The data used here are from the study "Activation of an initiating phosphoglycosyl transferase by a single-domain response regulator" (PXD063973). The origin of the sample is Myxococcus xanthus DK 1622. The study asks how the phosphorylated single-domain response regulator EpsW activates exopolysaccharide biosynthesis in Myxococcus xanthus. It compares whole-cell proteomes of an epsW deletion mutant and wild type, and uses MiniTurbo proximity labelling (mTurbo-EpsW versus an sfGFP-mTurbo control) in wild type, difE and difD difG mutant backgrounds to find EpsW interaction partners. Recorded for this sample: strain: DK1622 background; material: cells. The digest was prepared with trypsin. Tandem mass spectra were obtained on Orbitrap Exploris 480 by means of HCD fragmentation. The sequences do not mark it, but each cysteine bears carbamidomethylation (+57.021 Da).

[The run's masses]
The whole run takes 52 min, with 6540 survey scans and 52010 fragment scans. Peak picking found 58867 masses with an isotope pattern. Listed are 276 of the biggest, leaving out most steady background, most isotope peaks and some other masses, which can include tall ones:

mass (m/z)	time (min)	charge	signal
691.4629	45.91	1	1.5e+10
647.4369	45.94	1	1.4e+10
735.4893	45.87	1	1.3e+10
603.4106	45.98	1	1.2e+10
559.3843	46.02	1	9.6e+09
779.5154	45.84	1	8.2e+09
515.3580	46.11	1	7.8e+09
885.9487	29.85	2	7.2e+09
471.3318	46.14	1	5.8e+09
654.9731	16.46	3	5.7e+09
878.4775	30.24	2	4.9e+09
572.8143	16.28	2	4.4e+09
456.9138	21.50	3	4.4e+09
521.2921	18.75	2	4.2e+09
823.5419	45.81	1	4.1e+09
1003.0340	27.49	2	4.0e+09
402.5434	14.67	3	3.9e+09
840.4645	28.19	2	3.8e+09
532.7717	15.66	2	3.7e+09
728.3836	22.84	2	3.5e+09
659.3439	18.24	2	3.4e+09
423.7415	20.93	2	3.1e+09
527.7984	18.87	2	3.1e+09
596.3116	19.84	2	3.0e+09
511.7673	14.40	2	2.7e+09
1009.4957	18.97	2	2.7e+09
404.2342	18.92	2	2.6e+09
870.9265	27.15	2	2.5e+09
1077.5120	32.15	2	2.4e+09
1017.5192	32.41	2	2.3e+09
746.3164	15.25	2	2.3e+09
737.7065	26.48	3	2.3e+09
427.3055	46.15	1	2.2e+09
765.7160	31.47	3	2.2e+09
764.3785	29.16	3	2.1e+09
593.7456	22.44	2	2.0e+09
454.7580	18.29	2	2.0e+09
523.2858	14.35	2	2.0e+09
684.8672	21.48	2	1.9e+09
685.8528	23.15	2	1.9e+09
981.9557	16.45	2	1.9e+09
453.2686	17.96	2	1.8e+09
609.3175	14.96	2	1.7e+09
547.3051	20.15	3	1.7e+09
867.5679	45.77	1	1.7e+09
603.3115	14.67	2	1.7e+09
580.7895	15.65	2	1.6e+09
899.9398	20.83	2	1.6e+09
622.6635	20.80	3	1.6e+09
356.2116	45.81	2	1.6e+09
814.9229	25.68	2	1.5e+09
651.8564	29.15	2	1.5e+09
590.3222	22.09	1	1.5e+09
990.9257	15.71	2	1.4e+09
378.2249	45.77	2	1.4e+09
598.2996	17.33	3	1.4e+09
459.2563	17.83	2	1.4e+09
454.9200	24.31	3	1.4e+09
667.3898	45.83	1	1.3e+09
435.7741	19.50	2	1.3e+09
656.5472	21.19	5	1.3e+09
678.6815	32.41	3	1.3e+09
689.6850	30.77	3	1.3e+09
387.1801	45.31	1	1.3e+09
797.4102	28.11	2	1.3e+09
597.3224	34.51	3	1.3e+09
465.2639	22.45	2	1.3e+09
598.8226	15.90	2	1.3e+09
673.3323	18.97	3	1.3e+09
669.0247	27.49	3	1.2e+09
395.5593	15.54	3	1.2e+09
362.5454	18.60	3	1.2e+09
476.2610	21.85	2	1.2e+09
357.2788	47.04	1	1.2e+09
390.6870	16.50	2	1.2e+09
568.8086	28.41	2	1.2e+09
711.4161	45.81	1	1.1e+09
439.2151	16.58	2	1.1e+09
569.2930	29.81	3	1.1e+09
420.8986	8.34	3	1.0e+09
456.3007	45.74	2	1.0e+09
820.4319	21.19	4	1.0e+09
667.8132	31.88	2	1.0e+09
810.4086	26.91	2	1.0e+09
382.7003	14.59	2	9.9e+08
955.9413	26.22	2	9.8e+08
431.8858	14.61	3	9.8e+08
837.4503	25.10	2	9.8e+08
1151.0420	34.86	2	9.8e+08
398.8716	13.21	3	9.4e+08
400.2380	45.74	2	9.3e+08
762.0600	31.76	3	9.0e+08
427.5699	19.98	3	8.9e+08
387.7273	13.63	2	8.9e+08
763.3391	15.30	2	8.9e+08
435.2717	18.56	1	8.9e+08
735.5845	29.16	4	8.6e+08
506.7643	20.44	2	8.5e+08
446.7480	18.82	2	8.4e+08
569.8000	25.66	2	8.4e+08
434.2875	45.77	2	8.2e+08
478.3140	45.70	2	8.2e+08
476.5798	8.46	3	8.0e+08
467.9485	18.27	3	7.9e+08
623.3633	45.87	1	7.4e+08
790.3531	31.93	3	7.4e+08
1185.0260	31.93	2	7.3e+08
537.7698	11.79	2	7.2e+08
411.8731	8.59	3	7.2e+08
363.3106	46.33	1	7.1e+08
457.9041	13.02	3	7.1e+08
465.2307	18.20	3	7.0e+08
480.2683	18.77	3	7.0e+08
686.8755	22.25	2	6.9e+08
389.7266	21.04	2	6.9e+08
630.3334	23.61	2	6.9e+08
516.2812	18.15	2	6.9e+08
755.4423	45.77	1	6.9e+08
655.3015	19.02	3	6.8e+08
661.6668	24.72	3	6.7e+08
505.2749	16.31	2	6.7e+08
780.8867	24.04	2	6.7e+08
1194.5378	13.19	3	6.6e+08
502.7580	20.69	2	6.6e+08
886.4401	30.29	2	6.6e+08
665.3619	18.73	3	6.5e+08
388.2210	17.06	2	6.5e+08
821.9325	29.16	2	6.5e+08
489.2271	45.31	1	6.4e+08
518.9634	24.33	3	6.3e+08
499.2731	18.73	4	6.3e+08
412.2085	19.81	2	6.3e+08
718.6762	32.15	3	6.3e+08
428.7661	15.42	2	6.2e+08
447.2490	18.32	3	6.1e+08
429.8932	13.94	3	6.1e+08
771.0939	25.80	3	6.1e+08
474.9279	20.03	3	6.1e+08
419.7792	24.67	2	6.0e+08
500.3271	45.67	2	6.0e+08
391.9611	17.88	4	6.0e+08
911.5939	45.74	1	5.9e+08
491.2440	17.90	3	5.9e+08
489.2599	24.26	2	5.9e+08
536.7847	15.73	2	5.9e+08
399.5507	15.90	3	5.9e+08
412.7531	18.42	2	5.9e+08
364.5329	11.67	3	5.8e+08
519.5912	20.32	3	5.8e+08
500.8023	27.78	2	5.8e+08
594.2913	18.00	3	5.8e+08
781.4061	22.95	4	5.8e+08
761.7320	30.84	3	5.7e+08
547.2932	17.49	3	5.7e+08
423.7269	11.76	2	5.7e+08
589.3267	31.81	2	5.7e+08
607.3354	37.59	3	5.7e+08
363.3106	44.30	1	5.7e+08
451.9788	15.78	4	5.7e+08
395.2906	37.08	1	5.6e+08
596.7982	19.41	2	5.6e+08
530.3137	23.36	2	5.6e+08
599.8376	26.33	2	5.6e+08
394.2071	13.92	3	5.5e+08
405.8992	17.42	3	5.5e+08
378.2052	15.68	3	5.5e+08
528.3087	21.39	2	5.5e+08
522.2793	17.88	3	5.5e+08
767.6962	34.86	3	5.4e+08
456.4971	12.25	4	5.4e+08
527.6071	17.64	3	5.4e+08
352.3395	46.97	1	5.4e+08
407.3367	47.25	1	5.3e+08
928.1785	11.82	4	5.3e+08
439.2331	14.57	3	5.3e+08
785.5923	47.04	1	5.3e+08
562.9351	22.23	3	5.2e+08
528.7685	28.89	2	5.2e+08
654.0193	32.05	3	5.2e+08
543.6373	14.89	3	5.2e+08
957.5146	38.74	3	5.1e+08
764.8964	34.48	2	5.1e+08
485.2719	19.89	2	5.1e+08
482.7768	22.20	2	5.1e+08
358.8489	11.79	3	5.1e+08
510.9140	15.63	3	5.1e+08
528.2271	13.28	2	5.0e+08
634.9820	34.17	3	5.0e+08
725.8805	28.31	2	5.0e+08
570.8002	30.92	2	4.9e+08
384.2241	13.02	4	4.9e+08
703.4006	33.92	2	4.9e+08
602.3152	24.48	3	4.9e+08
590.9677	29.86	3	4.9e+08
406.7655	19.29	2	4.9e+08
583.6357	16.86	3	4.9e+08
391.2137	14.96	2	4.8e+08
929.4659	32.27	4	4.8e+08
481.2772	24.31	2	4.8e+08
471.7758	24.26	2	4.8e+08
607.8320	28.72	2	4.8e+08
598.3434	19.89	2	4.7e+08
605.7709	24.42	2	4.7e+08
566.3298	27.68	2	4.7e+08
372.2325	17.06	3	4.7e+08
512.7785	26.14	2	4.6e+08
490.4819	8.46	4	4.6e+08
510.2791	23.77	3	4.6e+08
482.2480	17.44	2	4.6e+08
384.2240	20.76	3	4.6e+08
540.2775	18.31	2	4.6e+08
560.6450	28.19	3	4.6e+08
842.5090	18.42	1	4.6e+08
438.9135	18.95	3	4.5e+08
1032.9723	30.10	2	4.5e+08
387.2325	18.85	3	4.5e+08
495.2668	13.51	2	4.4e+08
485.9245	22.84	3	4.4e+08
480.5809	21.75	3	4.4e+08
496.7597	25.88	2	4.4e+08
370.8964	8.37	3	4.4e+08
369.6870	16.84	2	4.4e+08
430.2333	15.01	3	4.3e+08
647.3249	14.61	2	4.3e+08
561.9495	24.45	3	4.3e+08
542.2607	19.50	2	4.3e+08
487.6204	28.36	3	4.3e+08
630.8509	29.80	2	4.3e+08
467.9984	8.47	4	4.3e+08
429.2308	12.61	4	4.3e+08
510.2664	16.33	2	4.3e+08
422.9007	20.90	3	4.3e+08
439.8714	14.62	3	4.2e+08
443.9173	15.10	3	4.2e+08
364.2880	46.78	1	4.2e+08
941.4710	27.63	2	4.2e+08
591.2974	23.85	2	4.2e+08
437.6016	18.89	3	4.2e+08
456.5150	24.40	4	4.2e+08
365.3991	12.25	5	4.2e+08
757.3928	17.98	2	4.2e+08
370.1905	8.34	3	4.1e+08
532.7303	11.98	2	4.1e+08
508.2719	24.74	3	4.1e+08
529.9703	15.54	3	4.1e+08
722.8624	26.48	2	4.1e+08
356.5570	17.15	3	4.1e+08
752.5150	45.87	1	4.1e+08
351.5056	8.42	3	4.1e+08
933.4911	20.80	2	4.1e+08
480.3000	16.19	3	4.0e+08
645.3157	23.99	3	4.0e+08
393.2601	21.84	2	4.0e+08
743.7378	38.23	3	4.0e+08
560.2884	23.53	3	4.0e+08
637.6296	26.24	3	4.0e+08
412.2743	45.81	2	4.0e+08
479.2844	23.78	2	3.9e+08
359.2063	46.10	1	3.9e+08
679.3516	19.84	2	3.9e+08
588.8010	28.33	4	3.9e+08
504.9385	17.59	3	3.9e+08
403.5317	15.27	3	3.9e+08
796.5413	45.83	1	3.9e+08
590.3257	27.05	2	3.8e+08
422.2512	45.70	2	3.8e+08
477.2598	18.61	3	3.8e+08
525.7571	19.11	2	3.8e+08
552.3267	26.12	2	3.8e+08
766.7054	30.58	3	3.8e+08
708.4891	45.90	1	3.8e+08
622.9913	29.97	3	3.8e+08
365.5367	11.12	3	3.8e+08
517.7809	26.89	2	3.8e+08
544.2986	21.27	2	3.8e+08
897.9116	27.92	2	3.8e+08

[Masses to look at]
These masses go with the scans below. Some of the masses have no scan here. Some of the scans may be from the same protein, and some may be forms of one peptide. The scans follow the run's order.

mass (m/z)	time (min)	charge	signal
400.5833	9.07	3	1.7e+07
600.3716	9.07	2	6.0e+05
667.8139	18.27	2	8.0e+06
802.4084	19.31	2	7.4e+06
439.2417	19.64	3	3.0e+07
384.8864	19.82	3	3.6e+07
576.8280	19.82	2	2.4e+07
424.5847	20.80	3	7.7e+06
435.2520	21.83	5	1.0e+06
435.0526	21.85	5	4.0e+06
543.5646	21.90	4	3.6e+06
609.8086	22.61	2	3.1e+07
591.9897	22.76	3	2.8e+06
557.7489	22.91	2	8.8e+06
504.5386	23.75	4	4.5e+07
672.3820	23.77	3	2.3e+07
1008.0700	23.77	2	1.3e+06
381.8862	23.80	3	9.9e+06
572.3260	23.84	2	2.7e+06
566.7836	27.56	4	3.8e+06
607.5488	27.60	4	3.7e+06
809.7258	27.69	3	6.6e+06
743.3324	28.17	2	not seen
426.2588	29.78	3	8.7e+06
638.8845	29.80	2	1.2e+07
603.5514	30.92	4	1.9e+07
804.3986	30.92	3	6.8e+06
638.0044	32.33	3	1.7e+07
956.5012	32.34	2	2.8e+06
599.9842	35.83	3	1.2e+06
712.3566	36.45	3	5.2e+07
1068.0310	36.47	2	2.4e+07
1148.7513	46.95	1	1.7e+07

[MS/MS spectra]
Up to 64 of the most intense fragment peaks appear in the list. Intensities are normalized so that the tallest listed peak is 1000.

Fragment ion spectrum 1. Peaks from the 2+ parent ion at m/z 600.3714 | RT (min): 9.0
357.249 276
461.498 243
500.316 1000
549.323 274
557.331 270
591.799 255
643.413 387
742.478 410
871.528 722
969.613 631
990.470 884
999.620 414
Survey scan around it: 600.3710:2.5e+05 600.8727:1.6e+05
Fragment ions: y3 (357.249); y6 (643.413); y7 (742.478); y8 (871.528); y9 (999.620); y9^2+ (500.316); b5 (557.331)
Peptide call: SIKEVTGKPIK
Confidence: 99%
Could also be: none close

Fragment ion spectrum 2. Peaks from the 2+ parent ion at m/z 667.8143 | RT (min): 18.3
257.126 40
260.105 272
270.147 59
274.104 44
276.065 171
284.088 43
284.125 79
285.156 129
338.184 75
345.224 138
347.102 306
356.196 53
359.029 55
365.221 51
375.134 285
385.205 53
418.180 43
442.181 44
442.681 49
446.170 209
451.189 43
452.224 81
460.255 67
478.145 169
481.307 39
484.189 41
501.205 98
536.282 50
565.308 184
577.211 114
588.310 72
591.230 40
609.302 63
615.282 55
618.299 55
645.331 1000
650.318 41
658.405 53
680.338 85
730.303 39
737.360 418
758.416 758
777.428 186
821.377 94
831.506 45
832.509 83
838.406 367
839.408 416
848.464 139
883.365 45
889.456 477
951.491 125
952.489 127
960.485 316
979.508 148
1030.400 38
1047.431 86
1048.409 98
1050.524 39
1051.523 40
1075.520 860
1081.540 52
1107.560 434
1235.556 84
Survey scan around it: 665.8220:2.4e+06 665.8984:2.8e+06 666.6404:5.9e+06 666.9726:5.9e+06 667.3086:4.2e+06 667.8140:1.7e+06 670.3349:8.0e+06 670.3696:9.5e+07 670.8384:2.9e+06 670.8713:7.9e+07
Fragment ions: y3 (345.224); y4 (460.255); y5 (588.310); y6 (645.331); y7 (758.416); y8 (889.456); y9 (960.485); y10 (1075.520); y11 (1235.556); b2 (260.105); b3 (375.134); b4 (446.170); b5 (577.211); int CD (276.065); int CDA (347.102); int CDAM (478.145)
Peptide call: VCDAMIGQDAVR
Confidence: 99%
Could also be: none close

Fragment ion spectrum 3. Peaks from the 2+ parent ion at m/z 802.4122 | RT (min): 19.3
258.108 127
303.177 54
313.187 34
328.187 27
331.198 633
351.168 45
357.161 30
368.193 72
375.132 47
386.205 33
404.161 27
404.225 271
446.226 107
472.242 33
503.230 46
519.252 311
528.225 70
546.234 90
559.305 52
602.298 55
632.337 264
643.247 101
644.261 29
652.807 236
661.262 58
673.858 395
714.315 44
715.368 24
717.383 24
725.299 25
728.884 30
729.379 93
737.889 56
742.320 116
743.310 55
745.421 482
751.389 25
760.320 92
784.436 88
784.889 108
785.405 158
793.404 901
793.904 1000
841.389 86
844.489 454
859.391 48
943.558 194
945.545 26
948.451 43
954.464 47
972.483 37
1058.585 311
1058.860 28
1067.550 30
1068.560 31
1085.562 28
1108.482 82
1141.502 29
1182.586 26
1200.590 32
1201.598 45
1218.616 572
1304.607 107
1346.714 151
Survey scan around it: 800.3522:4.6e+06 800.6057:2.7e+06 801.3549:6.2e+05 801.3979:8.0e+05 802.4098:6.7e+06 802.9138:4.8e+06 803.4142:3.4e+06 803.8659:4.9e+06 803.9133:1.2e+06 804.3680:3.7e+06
Fragment ions: y3 (303.177); y4 (404.225); y5 (519.252); y6 (632.337); y7 (745.421); y8 (844.489); y9 (943.558); y10 (1058.585); y11 (1218.616); y12 (1346.714); y12^2+ (673.858); y13^2+ (737.889); b2 (258.108); b3 (386.205); b4 (546.234); b5 (661.262); b7 (859.391); b8 (972.483); b9 (1085.562); b10 (1200.590); y11-NH3 (1201.598); y13-H2O^2+ (728.884); y13-NH3^2+ (729.379); b3-H2O (368.193); b4-H2O (528.225); b5-H2O (643.247); b6-H2O (742.320); b6-NH3 (743.310); b7-H2O (841.389); b8-H2O (954.464); b9-H2O (1067.550); b10-H2O (1182.586); precursor-H2O^2+ (793.404); int CDV (375.132); int KCD (404.161); int KCDV (503.230); precursor-H2O^2+ 13C (793.904); b9-H2O 13C (1068.560)
Peptide call: EQKCDVVLIDTAGR
Confidence: 50%
Could also be: EQKCDVVIIDTAGR (50%)
These differ only by I and L, which have the same mass.

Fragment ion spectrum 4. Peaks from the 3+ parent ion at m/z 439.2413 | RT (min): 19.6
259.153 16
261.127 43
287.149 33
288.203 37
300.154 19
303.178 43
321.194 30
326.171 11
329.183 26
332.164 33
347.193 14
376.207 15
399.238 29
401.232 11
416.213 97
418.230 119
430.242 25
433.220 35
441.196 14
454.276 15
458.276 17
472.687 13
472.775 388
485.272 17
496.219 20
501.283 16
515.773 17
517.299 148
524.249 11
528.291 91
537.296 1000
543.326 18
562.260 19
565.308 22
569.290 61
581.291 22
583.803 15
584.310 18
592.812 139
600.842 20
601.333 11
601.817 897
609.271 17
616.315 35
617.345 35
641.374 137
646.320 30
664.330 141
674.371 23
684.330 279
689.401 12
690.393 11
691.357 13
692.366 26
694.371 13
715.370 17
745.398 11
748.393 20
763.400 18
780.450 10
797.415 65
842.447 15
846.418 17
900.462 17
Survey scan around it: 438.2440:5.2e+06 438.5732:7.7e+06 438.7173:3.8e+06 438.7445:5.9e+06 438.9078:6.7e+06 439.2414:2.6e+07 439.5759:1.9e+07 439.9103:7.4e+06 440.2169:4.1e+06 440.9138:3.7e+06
Fragment ions: y3 (303.178); y7 (641.374); y7^2+ (321.194); y8^2+ (399.238); y9^2+ (472.775); y10^2+ (537.296); y11^2+ (601.817); b8 (900.462); y8-NH3 (780.450); y10-H2O^2+ (528.291); y11-H2O^2+ (592.812); int FRP (401.232); int EFR (433.220); int EEFR (562.260)
Peptide call: LEEFRPAGLAGR
Confidence: 99%
Could also be: none close

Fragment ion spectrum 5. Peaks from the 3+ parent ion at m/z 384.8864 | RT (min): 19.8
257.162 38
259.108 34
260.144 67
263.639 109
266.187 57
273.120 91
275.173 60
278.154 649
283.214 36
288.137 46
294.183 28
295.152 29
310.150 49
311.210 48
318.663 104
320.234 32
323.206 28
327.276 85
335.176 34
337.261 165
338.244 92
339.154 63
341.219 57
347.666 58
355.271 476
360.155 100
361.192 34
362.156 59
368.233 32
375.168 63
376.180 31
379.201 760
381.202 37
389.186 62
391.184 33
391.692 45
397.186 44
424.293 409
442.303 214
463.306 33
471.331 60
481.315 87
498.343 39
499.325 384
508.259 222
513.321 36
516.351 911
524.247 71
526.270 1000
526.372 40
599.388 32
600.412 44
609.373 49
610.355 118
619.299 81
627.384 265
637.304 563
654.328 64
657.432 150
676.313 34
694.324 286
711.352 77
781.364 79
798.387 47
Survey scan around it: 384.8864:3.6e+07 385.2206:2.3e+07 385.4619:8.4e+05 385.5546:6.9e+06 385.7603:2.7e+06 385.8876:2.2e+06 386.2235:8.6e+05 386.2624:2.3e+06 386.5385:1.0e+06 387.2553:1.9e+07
Fragment ions: y2 (278.154); y3 (379.201); y4 (526.270); y4^2+ (263.639); y5 (654.328); y6 (711.352); y7 (798.387); b3 (355.271); b4 (442.303); b5 (499.325); b6 (627.384); y2-H2O (260.144); y3-H2O (361.192); y4-H2O (508.259); y5-NH3 (637.304); y5-H2O^2+ (318.663); y6-NH3 (694.324); y6-NH3^2+ (347.666); y7-NH3 (781.364); y7-NH3^2+ (391.184); b3-H2O (337.261); b3-NH3 (338.244); b4-H2O (424.293); b5-H2O (481.315); b6-H2O (609.373); b6-NH3 (610.355); a3 (327.276); a5 (471.331); a6 (599.388); int SGQ (273.120)
Peptide call: KLLSGQFTMK
Confidence: 99%
Could also be: none close

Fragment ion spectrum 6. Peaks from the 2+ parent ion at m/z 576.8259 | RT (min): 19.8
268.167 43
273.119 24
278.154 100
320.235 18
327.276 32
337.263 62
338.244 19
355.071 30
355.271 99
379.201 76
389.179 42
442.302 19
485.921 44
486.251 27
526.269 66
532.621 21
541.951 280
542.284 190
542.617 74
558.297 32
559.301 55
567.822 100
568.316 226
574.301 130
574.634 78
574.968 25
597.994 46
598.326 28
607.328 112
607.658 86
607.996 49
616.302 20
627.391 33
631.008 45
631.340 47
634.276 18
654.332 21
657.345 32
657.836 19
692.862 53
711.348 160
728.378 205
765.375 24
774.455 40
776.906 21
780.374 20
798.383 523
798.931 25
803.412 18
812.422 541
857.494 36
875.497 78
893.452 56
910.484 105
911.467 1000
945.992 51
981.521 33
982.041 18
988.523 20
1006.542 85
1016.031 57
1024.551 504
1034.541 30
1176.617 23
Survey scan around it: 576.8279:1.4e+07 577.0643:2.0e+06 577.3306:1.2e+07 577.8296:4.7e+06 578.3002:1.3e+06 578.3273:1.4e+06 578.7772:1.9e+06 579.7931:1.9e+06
Same neutral mass as scan 5, at another charge and at about the same time. Shared peaks include scan 5's b4, b6, y2, y3, y4, y5, y6 and y7.
Fragment ions: y2 (278.154); y3 (379.201); y4 (526.269); y5 (654.332); y6 (711.348); y7 (798.383); y8 (911.467); y9 (1024.551); b3 (355.271); b4 (442.302); b6 (627.391); b7 (774.455); b8 (875.497); b9 (1006.542); y7-H2O (780.374); y8-H2O (893.452); b3-H2O (337.263); b3-NH3 (338.244); b8-H2O (857.494); b9-H2O (988.523); a3 (327.276); precursor-H2O^2+ (567.822); precursor-NH3^2+ (568.316); int SGQ (273.119)
Peptide call: KLLSGQFTMK
Confidence: 99%
Could also be: none close

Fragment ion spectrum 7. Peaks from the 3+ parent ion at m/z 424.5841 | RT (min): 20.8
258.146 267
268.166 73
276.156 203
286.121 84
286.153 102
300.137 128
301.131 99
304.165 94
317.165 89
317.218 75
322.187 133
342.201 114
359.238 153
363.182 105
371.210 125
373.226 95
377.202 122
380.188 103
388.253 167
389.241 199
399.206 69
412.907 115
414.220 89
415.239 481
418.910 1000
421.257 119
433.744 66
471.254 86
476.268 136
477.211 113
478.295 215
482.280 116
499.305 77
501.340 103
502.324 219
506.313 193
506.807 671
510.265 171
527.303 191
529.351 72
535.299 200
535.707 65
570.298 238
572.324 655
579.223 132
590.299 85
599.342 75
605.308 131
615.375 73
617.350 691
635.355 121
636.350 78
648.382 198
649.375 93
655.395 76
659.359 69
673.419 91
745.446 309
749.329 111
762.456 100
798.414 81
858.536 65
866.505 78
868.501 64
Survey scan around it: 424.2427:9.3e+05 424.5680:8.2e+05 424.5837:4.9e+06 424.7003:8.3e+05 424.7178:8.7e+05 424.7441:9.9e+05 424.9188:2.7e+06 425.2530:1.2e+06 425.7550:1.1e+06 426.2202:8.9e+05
Fragment ions: y2 (276.156); y3 (389.241); y4 (502.324); y5 (617.350); y6 (745.446); y6^2+ (373.226); y7 (858.536); y8^2+ (478.295); y9^2+ (506.807); y10^2+ (572.324); b3 (317.165); b4 (414.220); b5 (527.303); b6 (655.395); y2-H2O (258.146); y5-H2O (599.342); y7-NH3^2+ (421.257); b3-NH3 (300.137); b7-NH3^2+ (377.202); b8-NH3^2+ (433.744); a5 (499.305); precursor-NH3^3+ (418.910); int GPL (268.166); int MGP (286.121); int DLL (342.201); int MGPL (399.206)
Peptide call: KMGPLKDLLEK
Confidence: 99%
Could also be: none close

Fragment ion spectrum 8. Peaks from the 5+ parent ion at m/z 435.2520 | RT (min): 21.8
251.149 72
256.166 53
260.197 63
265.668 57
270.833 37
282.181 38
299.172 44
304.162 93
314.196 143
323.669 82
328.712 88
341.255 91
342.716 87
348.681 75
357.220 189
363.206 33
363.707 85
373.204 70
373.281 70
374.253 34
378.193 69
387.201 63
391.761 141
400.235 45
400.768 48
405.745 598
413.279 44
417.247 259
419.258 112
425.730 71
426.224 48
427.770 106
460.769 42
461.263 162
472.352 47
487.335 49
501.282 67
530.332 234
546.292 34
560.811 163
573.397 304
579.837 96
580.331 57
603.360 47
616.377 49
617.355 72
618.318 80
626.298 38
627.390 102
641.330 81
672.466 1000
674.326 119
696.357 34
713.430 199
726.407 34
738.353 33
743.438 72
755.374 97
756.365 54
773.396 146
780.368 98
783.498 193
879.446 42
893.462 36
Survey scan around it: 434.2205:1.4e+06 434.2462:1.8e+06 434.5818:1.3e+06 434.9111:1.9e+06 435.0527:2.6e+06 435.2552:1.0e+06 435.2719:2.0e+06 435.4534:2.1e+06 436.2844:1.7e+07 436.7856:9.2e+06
Fragment ions: y3 (374.253); y4 (487.335); y5 (616.377); y6 (713.430); y6^2+ (357.220); y7^2+ (405.745); y7^3+ (270.833); y11^2+ (603.360); b3 (341.255); b7^2+ (419.258); b10^2+ (560.811); b11^2+ (617.355); y8-H2O^2+ (460.769); y8-NH3^2+ (461.263); int GIQ (299.172); int PVYHE (626.298)
Peptide call: LKVPVYHEPGIQPPELAKR at M+1
Confidence: 99%
Could also be: none close

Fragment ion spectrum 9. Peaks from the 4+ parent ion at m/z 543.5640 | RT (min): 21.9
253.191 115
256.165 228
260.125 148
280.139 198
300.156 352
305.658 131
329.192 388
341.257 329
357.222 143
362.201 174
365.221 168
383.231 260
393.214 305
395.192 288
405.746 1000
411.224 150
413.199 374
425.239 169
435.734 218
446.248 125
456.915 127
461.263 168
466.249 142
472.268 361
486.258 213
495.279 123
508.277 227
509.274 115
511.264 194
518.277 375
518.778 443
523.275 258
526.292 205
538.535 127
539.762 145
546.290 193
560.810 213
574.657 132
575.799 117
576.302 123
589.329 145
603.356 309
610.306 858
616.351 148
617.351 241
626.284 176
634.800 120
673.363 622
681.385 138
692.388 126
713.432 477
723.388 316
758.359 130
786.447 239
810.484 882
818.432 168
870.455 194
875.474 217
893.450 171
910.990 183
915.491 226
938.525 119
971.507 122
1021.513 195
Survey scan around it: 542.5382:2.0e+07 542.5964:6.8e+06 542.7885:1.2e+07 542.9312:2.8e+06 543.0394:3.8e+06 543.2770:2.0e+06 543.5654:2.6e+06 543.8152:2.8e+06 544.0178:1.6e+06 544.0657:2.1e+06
Fragment ions: y6 (713.432); y6^2+ (357.222); y7 (810.484); y7^2+ (405.746); y8 (938.525); y11^2+ (603.356); b3 (341.257); b10^2+ (560.810); b11^2+ (617.351); b12^2+ (681.385); y8-NH3^2+ (461.263); int PELA (411.224); int PPELA (508.277)
Peptide call: LKVPVYHEPGIQPPELAKR
Confidence: 90%
Could also be: none close
Likely co-fragmented peptide: WSDKGAQEGELTFISGHPGR/4 at m/z 543.77, with y3 (329.192); y5 (523.275); y6 (610.306); y7 (723.388); y8 (870.455); y9 (971.507)

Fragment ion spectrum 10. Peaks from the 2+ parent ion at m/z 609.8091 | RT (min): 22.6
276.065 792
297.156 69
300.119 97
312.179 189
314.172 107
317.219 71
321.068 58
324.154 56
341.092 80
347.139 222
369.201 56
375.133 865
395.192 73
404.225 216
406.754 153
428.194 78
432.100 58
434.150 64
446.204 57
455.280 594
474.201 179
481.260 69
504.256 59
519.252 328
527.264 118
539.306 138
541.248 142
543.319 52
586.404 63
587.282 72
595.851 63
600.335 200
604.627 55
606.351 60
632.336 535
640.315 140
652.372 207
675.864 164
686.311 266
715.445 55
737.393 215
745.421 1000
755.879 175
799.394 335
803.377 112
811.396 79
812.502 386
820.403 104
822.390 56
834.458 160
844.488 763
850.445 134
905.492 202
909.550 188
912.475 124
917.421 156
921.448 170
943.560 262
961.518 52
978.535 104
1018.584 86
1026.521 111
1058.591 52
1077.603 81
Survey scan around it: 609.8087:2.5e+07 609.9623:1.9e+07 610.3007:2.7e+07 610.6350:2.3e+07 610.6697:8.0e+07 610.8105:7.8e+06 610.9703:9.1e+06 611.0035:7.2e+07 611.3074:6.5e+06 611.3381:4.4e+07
Fragment ions: y4 (404.225); y5 (519.252); y6 (632.336); y7 (745.421); y8 (844.488); y9 (943.560); y10 (1058.591); b2 (276.065); b3 (375.133); b4 (474.201); b5 (587.282); a3 (347.139); a4 (446.204); int DVV (314.172)
Peptide call: CDVVLIDTAGR
Confidence: 50%
Could also be: CDVVIIDTAGR (50%)
These differ only by I and L, which have the same mass.
Likely co-fragmented peptide: VPAQMPPEAPPELVAKR/3 at m/z 610.67, with b5 (527.264); y5 (586.404); y6 (715.445); y7 (812.502); y8 (909.550); b9 (921.448)

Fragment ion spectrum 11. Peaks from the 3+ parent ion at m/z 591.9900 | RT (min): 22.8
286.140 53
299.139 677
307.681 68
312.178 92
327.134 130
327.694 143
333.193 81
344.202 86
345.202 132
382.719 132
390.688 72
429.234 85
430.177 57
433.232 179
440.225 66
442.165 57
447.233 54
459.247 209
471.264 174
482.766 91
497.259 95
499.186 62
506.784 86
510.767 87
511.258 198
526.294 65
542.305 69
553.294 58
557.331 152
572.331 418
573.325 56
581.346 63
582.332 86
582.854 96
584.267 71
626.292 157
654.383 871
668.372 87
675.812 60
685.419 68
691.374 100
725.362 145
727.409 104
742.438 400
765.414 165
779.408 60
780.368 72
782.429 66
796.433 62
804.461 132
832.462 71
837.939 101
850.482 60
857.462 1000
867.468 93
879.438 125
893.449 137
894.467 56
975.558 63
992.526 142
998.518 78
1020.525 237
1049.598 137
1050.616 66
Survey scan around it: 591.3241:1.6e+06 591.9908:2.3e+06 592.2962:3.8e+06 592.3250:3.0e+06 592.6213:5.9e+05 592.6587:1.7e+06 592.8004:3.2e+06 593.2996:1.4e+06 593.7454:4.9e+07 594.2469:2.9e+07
Fragment ions: y5 (557.331); y6 (654.383); y6^2+ (327.694); y7 (782.429); y10 (1049.598); y15^2+ (837.939); b6 (725.362); b8 (879.438); b8^2+ (440.225); b9 (992.526); y7-NH3 (765.414); y7-H2O^2+ (382.719); int PVYHE (626.292)
Peptide call: VPVYHEPGIQPPELAK
Confidence: 90%
Could also be: none close

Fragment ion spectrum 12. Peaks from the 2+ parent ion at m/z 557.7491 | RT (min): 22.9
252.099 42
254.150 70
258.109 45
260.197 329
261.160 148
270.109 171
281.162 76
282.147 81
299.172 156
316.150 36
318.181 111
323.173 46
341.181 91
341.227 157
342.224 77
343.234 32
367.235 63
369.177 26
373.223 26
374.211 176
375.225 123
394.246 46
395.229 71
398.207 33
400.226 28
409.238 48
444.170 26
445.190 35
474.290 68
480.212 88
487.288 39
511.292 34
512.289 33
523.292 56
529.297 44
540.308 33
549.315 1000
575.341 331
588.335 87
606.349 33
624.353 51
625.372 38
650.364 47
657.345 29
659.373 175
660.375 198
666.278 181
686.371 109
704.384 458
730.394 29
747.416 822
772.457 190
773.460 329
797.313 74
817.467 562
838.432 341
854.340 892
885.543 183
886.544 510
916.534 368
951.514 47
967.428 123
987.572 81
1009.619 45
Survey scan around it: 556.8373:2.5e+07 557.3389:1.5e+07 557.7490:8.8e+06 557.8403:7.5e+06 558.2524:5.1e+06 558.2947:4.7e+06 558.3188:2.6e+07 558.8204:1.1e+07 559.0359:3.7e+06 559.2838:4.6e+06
Fragment ions: y4 (480.212); y6 (666.278); y7 (797.313); y8 (854.340); y9 (967.428); b2 (261.160); b3 (318.181)
Peptide call: FLGMGESMDK
Confidence: 99%
Could also be: none close
Likely co-fragmented peptide: QAVLETVDLK/2 at m/z 558.32, with y2 (260.197); b3 (299.172); y3 (375.225); y4 (474.290); y5 (575.341); y6 (704.384); y7 (817.467); y8 (916.534); y9 (987.572)

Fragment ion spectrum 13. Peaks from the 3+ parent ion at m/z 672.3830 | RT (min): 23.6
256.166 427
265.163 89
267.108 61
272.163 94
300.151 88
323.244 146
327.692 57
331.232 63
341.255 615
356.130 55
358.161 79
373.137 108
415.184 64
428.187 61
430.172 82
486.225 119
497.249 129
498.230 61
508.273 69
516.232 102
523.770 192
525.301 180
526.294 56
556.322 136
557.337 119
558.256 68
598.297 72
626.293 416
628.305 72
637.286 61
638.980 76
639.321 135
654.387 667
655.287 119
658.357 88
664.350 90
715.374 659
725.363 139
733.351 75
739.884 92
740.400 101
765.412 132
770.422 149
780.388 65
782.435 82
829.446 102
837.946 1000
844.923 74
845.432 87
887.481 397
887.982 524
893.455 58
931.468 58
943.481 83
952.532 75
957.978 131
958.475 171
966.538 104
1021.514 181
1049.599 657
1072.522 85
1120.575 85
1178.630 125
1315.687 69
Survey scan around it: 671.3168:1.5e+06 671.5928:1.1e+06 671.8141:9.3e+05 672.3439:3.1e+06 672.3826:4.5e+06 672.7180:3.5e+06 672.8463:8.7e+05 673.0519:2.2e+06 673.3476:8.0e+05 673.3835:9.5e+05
Against scan 9, this peptide measures about 156.10 Da lighter. The peaks in common include scan 9's b3. Moved by the same mass, divided by the ion's charge: that scan's y6 to 557.337 (y5 here), y7 to 654.387 (y6 here), y7^2+ to 327.692 (y6^2+ here), y8 to 782.435 (y7 here), y11^2+ to 525.301 (y10^2+ here).
Fragment ions: y3 (331.232); y5 (557.337); y6 (654.387); y6^2+ (327.692); y7 (782.435); y9 (952.532); y10 (1049.599); y10^2+ (525.301); y11 (1178.630); y12 (1315.687); y12^2+ (658.357); y13^2+ (739.884); y15^2+ (837.946); y16^2+ (887.481); b3 (341.255); b8 (966.538); y7-NH3 (765.412); y15-NH3^2+ (829.446); b3-H2O (323.244); int HE (267.108); int YHE (430.172); int PVYH (497.249); int PPELA (508.273); int PVYHE (626.293); y16^2+ 13C (887.982)
Peptide call: LKVPVYHEPGIQPPELAK
Confidence: 99%
Could also be: none close

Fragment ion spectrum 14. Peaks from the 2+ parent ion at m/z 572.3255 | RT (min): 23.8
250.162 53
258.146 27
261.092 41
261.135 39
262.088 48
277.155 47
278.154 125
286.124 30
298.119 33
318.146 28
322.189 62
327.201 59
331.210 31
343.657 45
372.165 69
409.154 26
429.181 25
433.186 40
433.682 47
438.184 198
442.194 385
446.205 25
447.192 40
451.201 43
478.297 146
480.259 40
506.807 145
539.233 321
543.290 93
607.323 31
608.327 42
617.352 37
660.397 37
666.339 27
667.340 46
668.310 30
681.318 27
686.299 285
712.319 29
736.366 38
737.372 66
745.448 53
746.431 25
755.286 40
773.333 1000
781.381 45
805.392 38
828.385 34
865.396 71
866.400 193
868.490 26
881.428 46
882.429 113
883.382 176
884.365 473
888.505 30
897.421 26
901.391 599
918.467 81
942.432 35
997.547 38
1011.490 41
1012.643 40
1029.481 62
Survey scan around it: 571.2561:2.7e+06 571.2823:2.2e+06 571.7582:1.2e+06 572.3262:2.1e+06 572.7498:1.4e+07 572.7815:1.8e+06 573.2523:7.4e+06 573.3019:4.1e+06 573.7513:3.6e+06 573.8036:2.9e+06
Against scan 7, this peptide measures about 128.09 Da lighter. The peaks in common include that scan's y5, y6, y8^2+ and y9^2+. Shifted by that mass: scan 7's b4 to 286.124 (b3 here).
Fragment ions: y5 (617.352); y6 (745.448); y8^2+ (478.297); y9^2+ (506.807); b3 (286.124); b8 (868.490); b9 (997.547); y2-H2O (258.146)
Peptide call: MGPLKDLLEK
Confidence: 90%
Could also be: none close

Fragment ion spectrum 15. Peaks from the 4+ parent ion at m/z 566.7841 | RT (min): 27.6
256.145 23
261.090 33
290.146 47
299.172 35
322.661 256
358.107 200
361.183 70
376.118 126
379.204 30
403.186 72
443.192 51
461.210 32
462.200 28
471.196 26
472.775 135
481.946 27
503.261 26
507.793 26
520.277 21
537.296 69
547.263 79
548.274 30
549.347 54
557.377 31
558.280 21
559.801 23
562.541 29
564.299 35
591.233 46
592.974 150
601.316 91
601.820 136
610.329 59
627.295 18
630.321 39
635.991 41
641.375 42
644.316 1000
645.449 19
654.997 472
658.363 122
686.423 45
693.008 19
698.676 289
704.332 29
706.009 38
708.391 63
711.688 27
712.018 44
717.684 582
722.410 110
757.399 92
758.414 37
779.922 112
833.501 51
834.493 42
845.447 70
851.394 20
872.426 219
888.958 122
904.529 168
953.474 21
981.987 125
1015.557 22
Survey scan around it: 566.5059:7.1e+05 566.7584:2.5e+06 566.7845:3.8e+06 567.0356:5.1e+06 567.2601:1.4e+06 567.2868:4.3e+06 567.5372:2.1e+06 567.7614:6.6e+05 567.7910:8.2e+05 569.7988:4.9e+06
Compared with scan 4, the neutral mass is about 948.41 Da heavier. Shared peaks include scan 4's y7, y9^2+, y10^2+ and y11^2+.
Fragment ions: y7 (641.375); y9^2+ (472.775); y10^2+ (537.296); y11^2+ (601.820); y12^2+ (658.363); y13^2+ (722.410); y13^3+ (481.946); y14^2+ (779.922); y14^3+ (520.277); y15^2+ (845.447); y16^2+ (888.958); y16^3+ (592.974); y17^2+ (953.474); y17^3+ (635.991); y18^2+ (981.987); y18^3+ (654.997); y19^3+ (698.676); y20^3+ (717.684); int GLAG (299.172); int SMDK (462.200)
Peptide call: LGMGESMDKLEEFRPAGLAGR
Confidence: 99%
Could also be: none close

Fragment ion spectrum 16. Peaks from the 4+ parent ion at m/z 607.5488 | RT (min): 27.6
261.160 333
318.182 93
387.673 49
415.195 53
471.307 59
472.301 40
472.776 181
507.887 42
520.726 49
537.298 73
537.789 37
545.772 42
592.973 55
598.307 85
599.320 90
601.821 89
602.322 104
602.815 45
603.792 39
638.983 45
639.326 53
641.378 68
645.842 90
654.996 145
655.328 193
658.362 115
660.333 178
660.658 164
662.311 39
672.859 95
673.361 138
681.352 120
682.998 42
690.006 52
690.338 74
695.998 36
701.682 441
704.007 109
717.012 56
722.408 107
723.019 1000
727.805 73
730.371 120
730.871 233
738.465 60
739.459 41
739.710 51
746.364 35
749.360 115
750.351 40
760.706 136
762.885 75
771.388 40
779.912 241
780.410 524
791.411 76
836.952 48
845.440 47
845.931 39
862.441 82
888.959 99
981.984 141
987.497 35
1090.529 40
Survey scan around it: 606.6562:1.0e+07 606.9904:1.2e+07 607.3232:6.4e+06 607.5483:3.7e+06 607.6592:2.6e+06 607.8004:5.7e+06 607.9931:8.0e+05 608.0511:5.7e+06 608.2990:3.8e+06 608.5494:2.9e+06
Relative to scan 15, this peptide measures about 163.06 Da heavier. Recurring here: scan 15's y12^2+, y13^2+, y14^2+, y15^2+, y16^2+, y16^3+, y18^2+ and y18^3+.
Fragment ions: y7 (641.378); y9^2+ (472.776); y10^2+ (537.298); y11^2+ (601.821); y12^2+ (658.362); y13^2+ (722.408); y14^2+ (779.912); y15^2+ (845.440); y16^2+ (888.959); y16^3+ (592.973); y18^2+ (981.984); y18^3+ (654.996); y19^3+ (704.007); y20^3+ (723.019); y21^3+ (760.706); b2 (261.160); b3 (318.182); y11^2+ 13C (602.322); y18^3+ 13C (655.328)
Peptide call: FLGM[+15.9949]GESMDKLEEFRPAGLAGR
Confidence: 99%
Could also be: none close

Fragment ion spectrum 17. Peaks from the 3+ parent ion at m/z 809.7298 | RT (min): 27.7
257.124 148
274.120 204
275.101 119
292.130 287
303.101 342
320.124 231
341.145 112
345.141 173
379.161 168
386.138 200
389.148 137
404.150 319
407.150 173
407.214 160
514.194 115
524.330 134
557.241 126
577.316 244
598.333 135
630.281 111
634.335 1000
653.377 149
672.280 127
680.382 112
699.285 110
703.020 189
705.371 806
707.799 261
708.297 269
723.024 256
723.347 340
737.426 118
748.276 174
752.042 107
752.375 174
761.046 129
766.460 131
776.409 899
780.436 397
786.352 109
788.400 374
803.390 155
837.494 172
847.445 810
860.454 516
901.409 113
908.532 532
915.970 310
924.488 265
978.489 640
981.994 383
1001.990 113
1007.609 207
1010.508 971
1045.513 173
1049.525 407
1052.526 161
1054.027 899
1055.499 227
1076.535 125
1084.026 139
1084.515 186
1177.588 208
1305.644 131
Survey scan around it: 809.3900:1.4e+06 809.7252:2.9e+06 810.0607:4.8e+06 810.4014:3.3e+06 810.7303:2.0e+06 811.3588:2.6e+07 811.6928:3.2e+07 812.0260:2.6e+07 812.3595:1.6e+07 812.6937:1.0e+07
Fragment ions: y18^2+ (981.994); y19^2+ (1055.499); y20^2+ (1084.026); y8-NH3 (780.436); precursor-CH4SO^3+ (788.400)
Peptide call: FLGM[+15.9949]GESMDKLEEFRPAGLAGR
Confidence: 55%
Could also be: none close

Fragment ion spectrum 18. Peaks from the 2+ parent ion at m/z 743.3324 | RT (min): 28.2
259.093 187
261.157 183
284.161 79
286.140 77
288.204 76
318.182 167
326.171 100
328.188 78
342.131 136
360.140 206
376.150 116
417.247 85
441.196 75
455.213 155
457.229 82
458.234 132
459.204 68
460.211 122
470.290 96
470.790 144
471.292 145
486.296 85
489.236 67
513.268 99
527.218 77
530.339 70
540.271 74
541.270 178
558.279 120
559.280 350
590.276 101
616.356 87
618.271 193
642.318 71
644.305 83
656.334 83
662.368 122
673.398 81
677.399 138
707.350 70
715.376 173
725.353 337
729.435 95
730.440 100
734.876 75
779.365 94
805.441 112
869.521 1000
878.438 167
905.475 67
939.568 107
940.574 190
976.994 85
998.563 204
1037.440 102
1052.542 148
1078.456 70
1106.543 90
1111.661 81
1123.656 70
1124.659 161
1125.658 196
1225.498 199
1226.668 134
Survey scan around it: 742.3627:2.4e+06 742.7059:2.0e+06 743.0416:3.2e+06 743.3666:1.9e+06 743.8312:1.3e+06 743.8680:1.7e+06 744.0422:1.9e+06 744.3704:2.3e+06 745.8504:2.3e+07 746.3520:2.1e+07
Against scan 12, this peptide measures about 371.17 Da heavier. Recurring here: scan 12's b2 and b3. Moved by the same mass: that scan's y6 to 1037.440 (y9 here), y8 to 1225.498 (y11 here).
Fragment ions: y9 (1037.440); y11 (1225.498); b2 (261.157); b3 (318.182); y2-H2O (259.093); b10-H2O (1078.456)
Peptide call: FLGMGESMDKLEE
Confidence: 55%
Could also be: none close

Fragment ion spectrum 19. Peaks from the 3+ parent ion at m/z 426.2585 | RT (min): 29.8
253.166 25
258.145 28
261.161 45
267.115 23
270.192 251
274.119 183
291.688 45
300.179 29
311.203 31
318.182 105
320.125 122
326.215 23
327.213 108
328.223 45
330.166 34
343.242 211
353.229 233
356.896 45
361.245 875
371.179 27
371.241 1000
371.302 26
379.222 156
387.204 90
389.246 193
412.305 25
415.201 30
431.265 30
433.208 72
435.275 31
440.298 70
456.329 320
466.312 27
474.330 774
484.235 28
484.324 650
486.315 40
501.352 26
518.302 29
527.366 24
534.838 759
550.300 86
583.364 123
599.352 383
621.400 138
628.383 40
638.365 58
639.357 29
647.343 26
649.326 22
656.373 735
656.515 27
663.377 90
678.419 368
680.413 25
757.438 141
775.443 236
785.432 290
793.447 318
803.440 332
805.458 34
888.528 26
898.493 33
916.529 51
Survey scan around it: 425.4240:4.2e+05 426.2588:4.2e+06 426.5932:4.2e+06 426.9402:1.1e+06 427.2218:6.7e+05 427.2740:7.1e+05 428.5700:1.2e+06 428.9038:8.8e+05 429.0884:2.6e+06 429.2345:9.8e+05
Fragment ions: y3 (361.245); y4 (474.330); y5 (621.400); y5^2+ (311.203); y6 (678.419); y7 (793.447); b2 (270.192); b3 (371.241); b4 (484.324); b5 (599.352); b5^2+ (300.179); b6 (656.373); b7 (803.440); b8 (916.529); y7-H2O (775.443); y8-H2O (888.528); b2-NH3 (253.166); b3-H2O (353.229); b4-H2O (466.312); b6-H2O (638.365); b7-H2O (785.432); a3 (343.242); a4 (456.329); a6 (628.383); int FI (261.161); int GFI (318.182); int DGF (320.125); int LTL (328.223); int TLD (330.166); int GFIL (431.265); int LDGF (433.208)
Peptide call: RLTLDGFILTK
Confidence: 99%
Could also be: none close

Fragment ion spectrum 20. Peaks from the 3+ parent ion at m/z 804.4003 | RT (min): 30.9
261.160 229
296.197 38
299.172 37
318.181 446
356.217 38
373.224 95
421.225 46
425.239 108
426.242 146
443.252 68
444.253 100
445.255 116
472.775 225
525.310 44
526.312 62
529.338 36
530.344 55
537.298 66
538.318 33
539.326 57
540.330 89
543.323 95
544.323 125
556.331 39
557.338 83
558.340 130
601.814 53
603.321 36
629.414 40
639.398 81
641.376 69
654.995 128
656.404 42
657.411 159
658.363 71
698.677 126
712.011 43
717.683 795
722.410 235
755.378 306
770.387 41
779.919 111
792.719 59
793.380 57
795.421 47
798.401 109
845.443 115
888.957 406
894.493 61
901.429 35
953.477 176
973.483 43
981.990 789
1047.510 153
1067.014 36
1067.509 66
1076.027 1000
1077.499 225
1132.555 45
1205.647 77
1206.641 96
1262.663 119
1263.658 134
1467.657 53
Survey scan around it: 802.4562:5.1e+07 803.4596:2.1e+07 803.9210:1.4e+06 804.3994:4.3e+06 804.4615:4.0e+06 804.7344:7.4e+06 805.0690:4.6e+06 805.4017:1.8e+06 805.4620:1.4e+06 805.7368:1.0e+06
Relative to scan 16, this peptide measures about 15.99 Da lighter. The peaks in common include scan 16's y10^2+, y11^2+, y12^2+, y13^2+, y14^2+, y15^2+, y16^2+ and y18^2+. Moved by the same mass, divided by the ion's charge: that scan's y19^3+ to 698.677, y20^3+ to 717.683, y21^3+ to 755.378.
Fragment ions: y6 (544.323); y7 (641.376); y9^2+ (472.775); y10^2+ (537.298); y11^2+ (601.814); y12^2+ (658.363); y13^2+ (722.410); y14^2+ (779.919); y15^2+ (845.443); y16^2+ (888.957); y17^2+ (953.477); y18^2+ (981.990); y19^2+ (1047.510); y19^3+ (698.677); y20^2+ (1076.027); y20^3+ (717.683); y21^2+ (1132.555); y21^3+ (755.378); b2 (261.160); b3 (318.181); b13 (1467.657); y18-NH3^2+ (973.483); y20-H2O^2+ (1067.014); y20-NH3^2+ (1067.509); precursor-H2O^3+ (798.401); int GLAG (299.172)
Peptide call: FLGMGESMDKLEEFRPAGLAGR
Confidence: 99%
Could also be: none close

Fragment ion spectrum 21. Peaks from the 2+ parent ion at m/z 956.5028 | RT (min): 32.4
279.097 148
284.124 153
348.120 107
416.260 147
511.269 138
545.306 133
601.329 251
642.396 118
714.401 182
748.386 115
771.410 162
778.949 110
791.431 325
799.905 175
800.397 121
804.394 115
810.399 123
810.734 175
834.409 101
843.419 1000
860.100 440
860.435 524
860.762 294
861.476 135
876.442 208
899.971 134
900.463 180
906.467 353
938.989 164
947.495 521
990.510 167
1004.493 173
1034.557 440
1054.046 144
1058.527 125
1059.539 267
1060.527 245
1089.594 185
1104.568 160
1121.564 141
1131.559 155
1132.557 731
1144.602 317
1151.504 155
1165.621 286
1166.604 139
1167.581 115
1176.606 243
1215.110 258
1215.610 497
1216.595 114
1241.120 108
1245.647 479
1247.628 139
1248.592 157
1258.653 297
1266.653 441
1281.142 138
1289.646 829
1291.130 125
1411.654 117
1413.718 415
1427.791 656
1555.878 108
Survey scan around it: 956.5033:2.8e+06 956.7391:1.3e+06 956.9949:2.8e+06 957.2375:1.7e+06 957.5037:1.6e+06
Fragment ions: y3 (416.260); y4 (545.306); y6 (791.431); y7 (906.467); y8 (1034.557); y9 (1165.621); y10 (1266.653); y11 (1413.718); y13^2+ (799.905); y14^2+ (843.419); y15^2+ (899.971); b10 (1121.564); y14-H2O^2+ (834.409); b8-H2O (860.435); b14-NH3^2+ (804.394); precursor-H2O^2+ (947.495)
Peptide call: LLSGQFTMKDFVEQIR
Confidence: 99%
Could also be: none close
Likely co-fragmented peptide: IKEVYDGAAGQLPEGSTYEQMKPQIVEFLTQQPK/4 at m/z 956.48, with y5 (601.329); b6 (748.386); y7 (861.476); b8 (876.442); y9 (1089.594); b11 (1132.557); b12 (1245.647); y12 (1427.791); y13 (1555.878)

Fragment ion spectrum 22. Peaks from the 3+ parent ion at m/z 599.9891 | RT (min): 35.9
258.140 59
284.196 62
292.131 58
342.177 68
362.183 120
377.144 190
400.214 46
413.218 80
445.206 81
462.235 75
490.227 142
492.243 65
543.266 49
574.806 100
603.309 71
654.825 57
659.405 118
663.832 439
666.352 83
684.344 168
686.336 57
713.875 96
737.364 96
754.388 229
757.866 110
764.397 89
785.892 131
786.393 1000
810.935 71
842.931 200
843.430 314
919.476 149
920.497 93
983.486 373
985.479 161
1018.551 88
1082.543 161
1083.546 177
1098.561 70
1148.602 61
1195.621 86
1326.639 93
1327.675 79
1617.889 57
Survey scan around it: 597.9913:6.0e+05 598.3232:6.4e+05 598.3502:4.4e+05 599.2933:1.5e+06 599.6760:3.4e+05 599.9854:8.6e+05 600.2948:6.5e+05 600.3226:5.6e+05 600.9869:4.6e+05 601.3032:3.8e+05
Fragment ions: y5 (666.352); y8 (983.486); y8^2+ (492.243); y9 (1082.543); y10 (1195.621); y12^2+ (684.344); y13^2+ (757.866); y14^2+ (786.393); y15^2+ (842.931); b3 (284.196); b6 (603.309); y2-H2O (258.140); y9-CH4SO (1018.551); y14-CH4SO^2+ (754.388); y15-CH4SO^2+ (810.935); int GFGD (377.144); y15^2+ 13C (843.430); y9 13C (1083.546)
Peptide call: ILGFGDIVGLM[+15.9949]KDFEK
Confidence: 99%
Could also be: none close

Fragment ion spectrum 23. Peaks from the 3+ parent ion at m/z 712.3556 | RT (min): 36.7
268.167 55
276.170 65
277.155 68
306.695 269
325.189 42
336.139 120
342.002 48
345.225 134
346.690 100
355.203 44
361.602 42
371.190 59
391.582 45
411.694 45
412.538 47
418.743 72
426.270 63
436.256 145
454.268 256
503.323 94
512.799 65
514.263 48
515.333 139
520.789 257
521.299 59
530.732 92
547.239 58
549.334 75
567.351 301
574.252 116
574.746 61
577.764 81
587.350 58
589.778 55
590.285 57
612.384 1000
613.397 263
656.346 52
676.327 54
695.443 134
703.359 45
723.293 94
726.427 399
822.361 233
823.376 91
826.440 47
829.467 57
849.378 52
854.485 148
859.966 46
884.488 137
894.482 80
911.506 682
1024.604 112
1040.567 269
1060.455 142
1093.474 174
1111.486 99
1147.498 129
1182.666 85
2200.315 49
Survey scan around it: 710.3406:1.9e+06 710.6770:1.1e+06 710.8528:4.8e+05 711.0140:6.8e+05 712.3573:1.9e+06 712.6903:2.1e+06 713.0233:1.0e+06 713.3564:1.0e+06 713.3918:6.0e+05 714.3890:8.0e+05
Fragment ions: y3 (345.225); y5 (515.333); y6 (612.384); y6^2+ (306.695); y7 (726.427); y8 (854.485); y9 (911.506); y10 (1024.604); y10^2+ (512.799); y12 (1182.666); b3 (336.139); b6 (723.293); b7 (822.361); b10 (1111.486); y7-NH3^2+ (355.203); y9-NH3 (894.482); y16-NH3^2+ (826.440); b10-H2O (1093.474); int PGL (268.167)
Peptide call: FGMMQQVMGTIGQNPGLLGR
Confidence: 99%
Could also be: none close

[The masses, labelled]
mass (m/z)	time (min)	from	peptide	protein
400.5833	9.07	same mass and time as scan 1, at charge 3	SIKEVTGKPIK	ffh
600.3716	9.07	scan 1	SIKEVTGKPIK	ffh
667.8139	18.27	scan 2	VCDAMIGQDAVR	ffh
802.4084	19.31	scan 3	EQKCDVVLIDTAGR (I or L uncertain)	ffh
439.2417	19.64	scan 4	LEEFRPAGLAGR	ffh
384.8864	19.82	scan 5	KLLSGQFTMK	ffh
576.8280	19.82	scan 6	KLLSGQFTMK	ffh
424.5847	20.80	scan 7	KMGPLKDLLEK	ffh
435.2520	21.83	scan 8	LKVPVYHEPGIQPPELAKR at M+1	ffh
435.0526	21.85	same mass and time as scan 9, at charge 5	LKVPVYHEPGIQPPELAKR	ffh
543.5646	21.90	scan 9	LKVPVYHEPGIQPPELAKR	ffh
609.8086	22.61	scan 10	CDVVLIDTAGR (I or L uncertain)	ffh
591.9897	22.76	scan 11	VPVYHEPGIQPPELAK	ffh
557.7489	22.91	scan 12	FLGMGESMDK	ffh
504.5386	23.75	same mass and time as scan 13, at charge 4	LKVPVYHEPGIQPPELAK	ffh
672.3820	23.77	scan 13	LKVPVYHEPGIQPPELAK	ffh
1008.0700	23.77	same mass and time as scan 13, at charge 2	LKVPVYHEPGIQPPELAK	ffh
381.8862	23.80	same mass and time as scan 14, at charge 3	MGPLKDLLEK	ffh
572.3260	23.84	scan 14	MGPLKDLLEK	ffh
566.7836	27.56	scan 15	LGMGESMDKLEEFRPAGLAGR	ffh
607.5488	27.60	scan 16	FLGM[+15.9949]GESMDKLEEFRPAGLAGR	ffh
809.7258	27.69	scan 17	FLGM[+15.9949]GESMDKLEEFRPAGLAGR (uncertain)	ffh, if the peptide is right
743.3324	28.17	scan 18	FLGMGESMDKLEE (uncertain)	ffh, if the peptide is right
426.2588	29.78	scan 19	RLTLDGFILTK	ffh
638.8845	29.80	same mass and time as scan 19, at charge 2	RLTLDGFILTK	ffh
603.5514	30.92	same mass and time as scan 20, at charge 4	FLGMGESMDKLEEFRPAGLAGR	ffh
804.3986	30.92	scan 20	FLGMGESMDKLEEFRPAGLAGR	ffh
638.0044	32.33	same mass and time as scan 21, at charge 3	LLSGQFTMKDFVEQIR	ffh
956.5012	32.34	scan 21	LLSGQFTMKDFVEQIR	ffh
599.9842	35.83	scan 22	ILGFGDIVGLM[+15.9949]KDFEK	ffh
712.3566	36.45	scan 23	FGMMQQVMGTIGQNPGLLGR	ffh
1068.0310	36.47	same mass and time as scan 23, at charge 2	FGMMQQVMGTIGQNPGLLGR	ffh
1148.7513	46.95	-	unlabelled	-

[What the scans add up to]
- Scans 1, 2, 3, 4, 5, 6, 7, 8, 9, 10, 11, 12, 13, 14, 15, 16, 19, 20, 21, 22 and 23: 18 peptides of Signal recognition particle protein (ffh, Q1D2W0). These scans cover residues 165-183, 190-203, 229-240, 248-258, 270-318, 331-347, 351-361 and 426-445 of its 548 residues. Scans 17 and 18 may belong here too.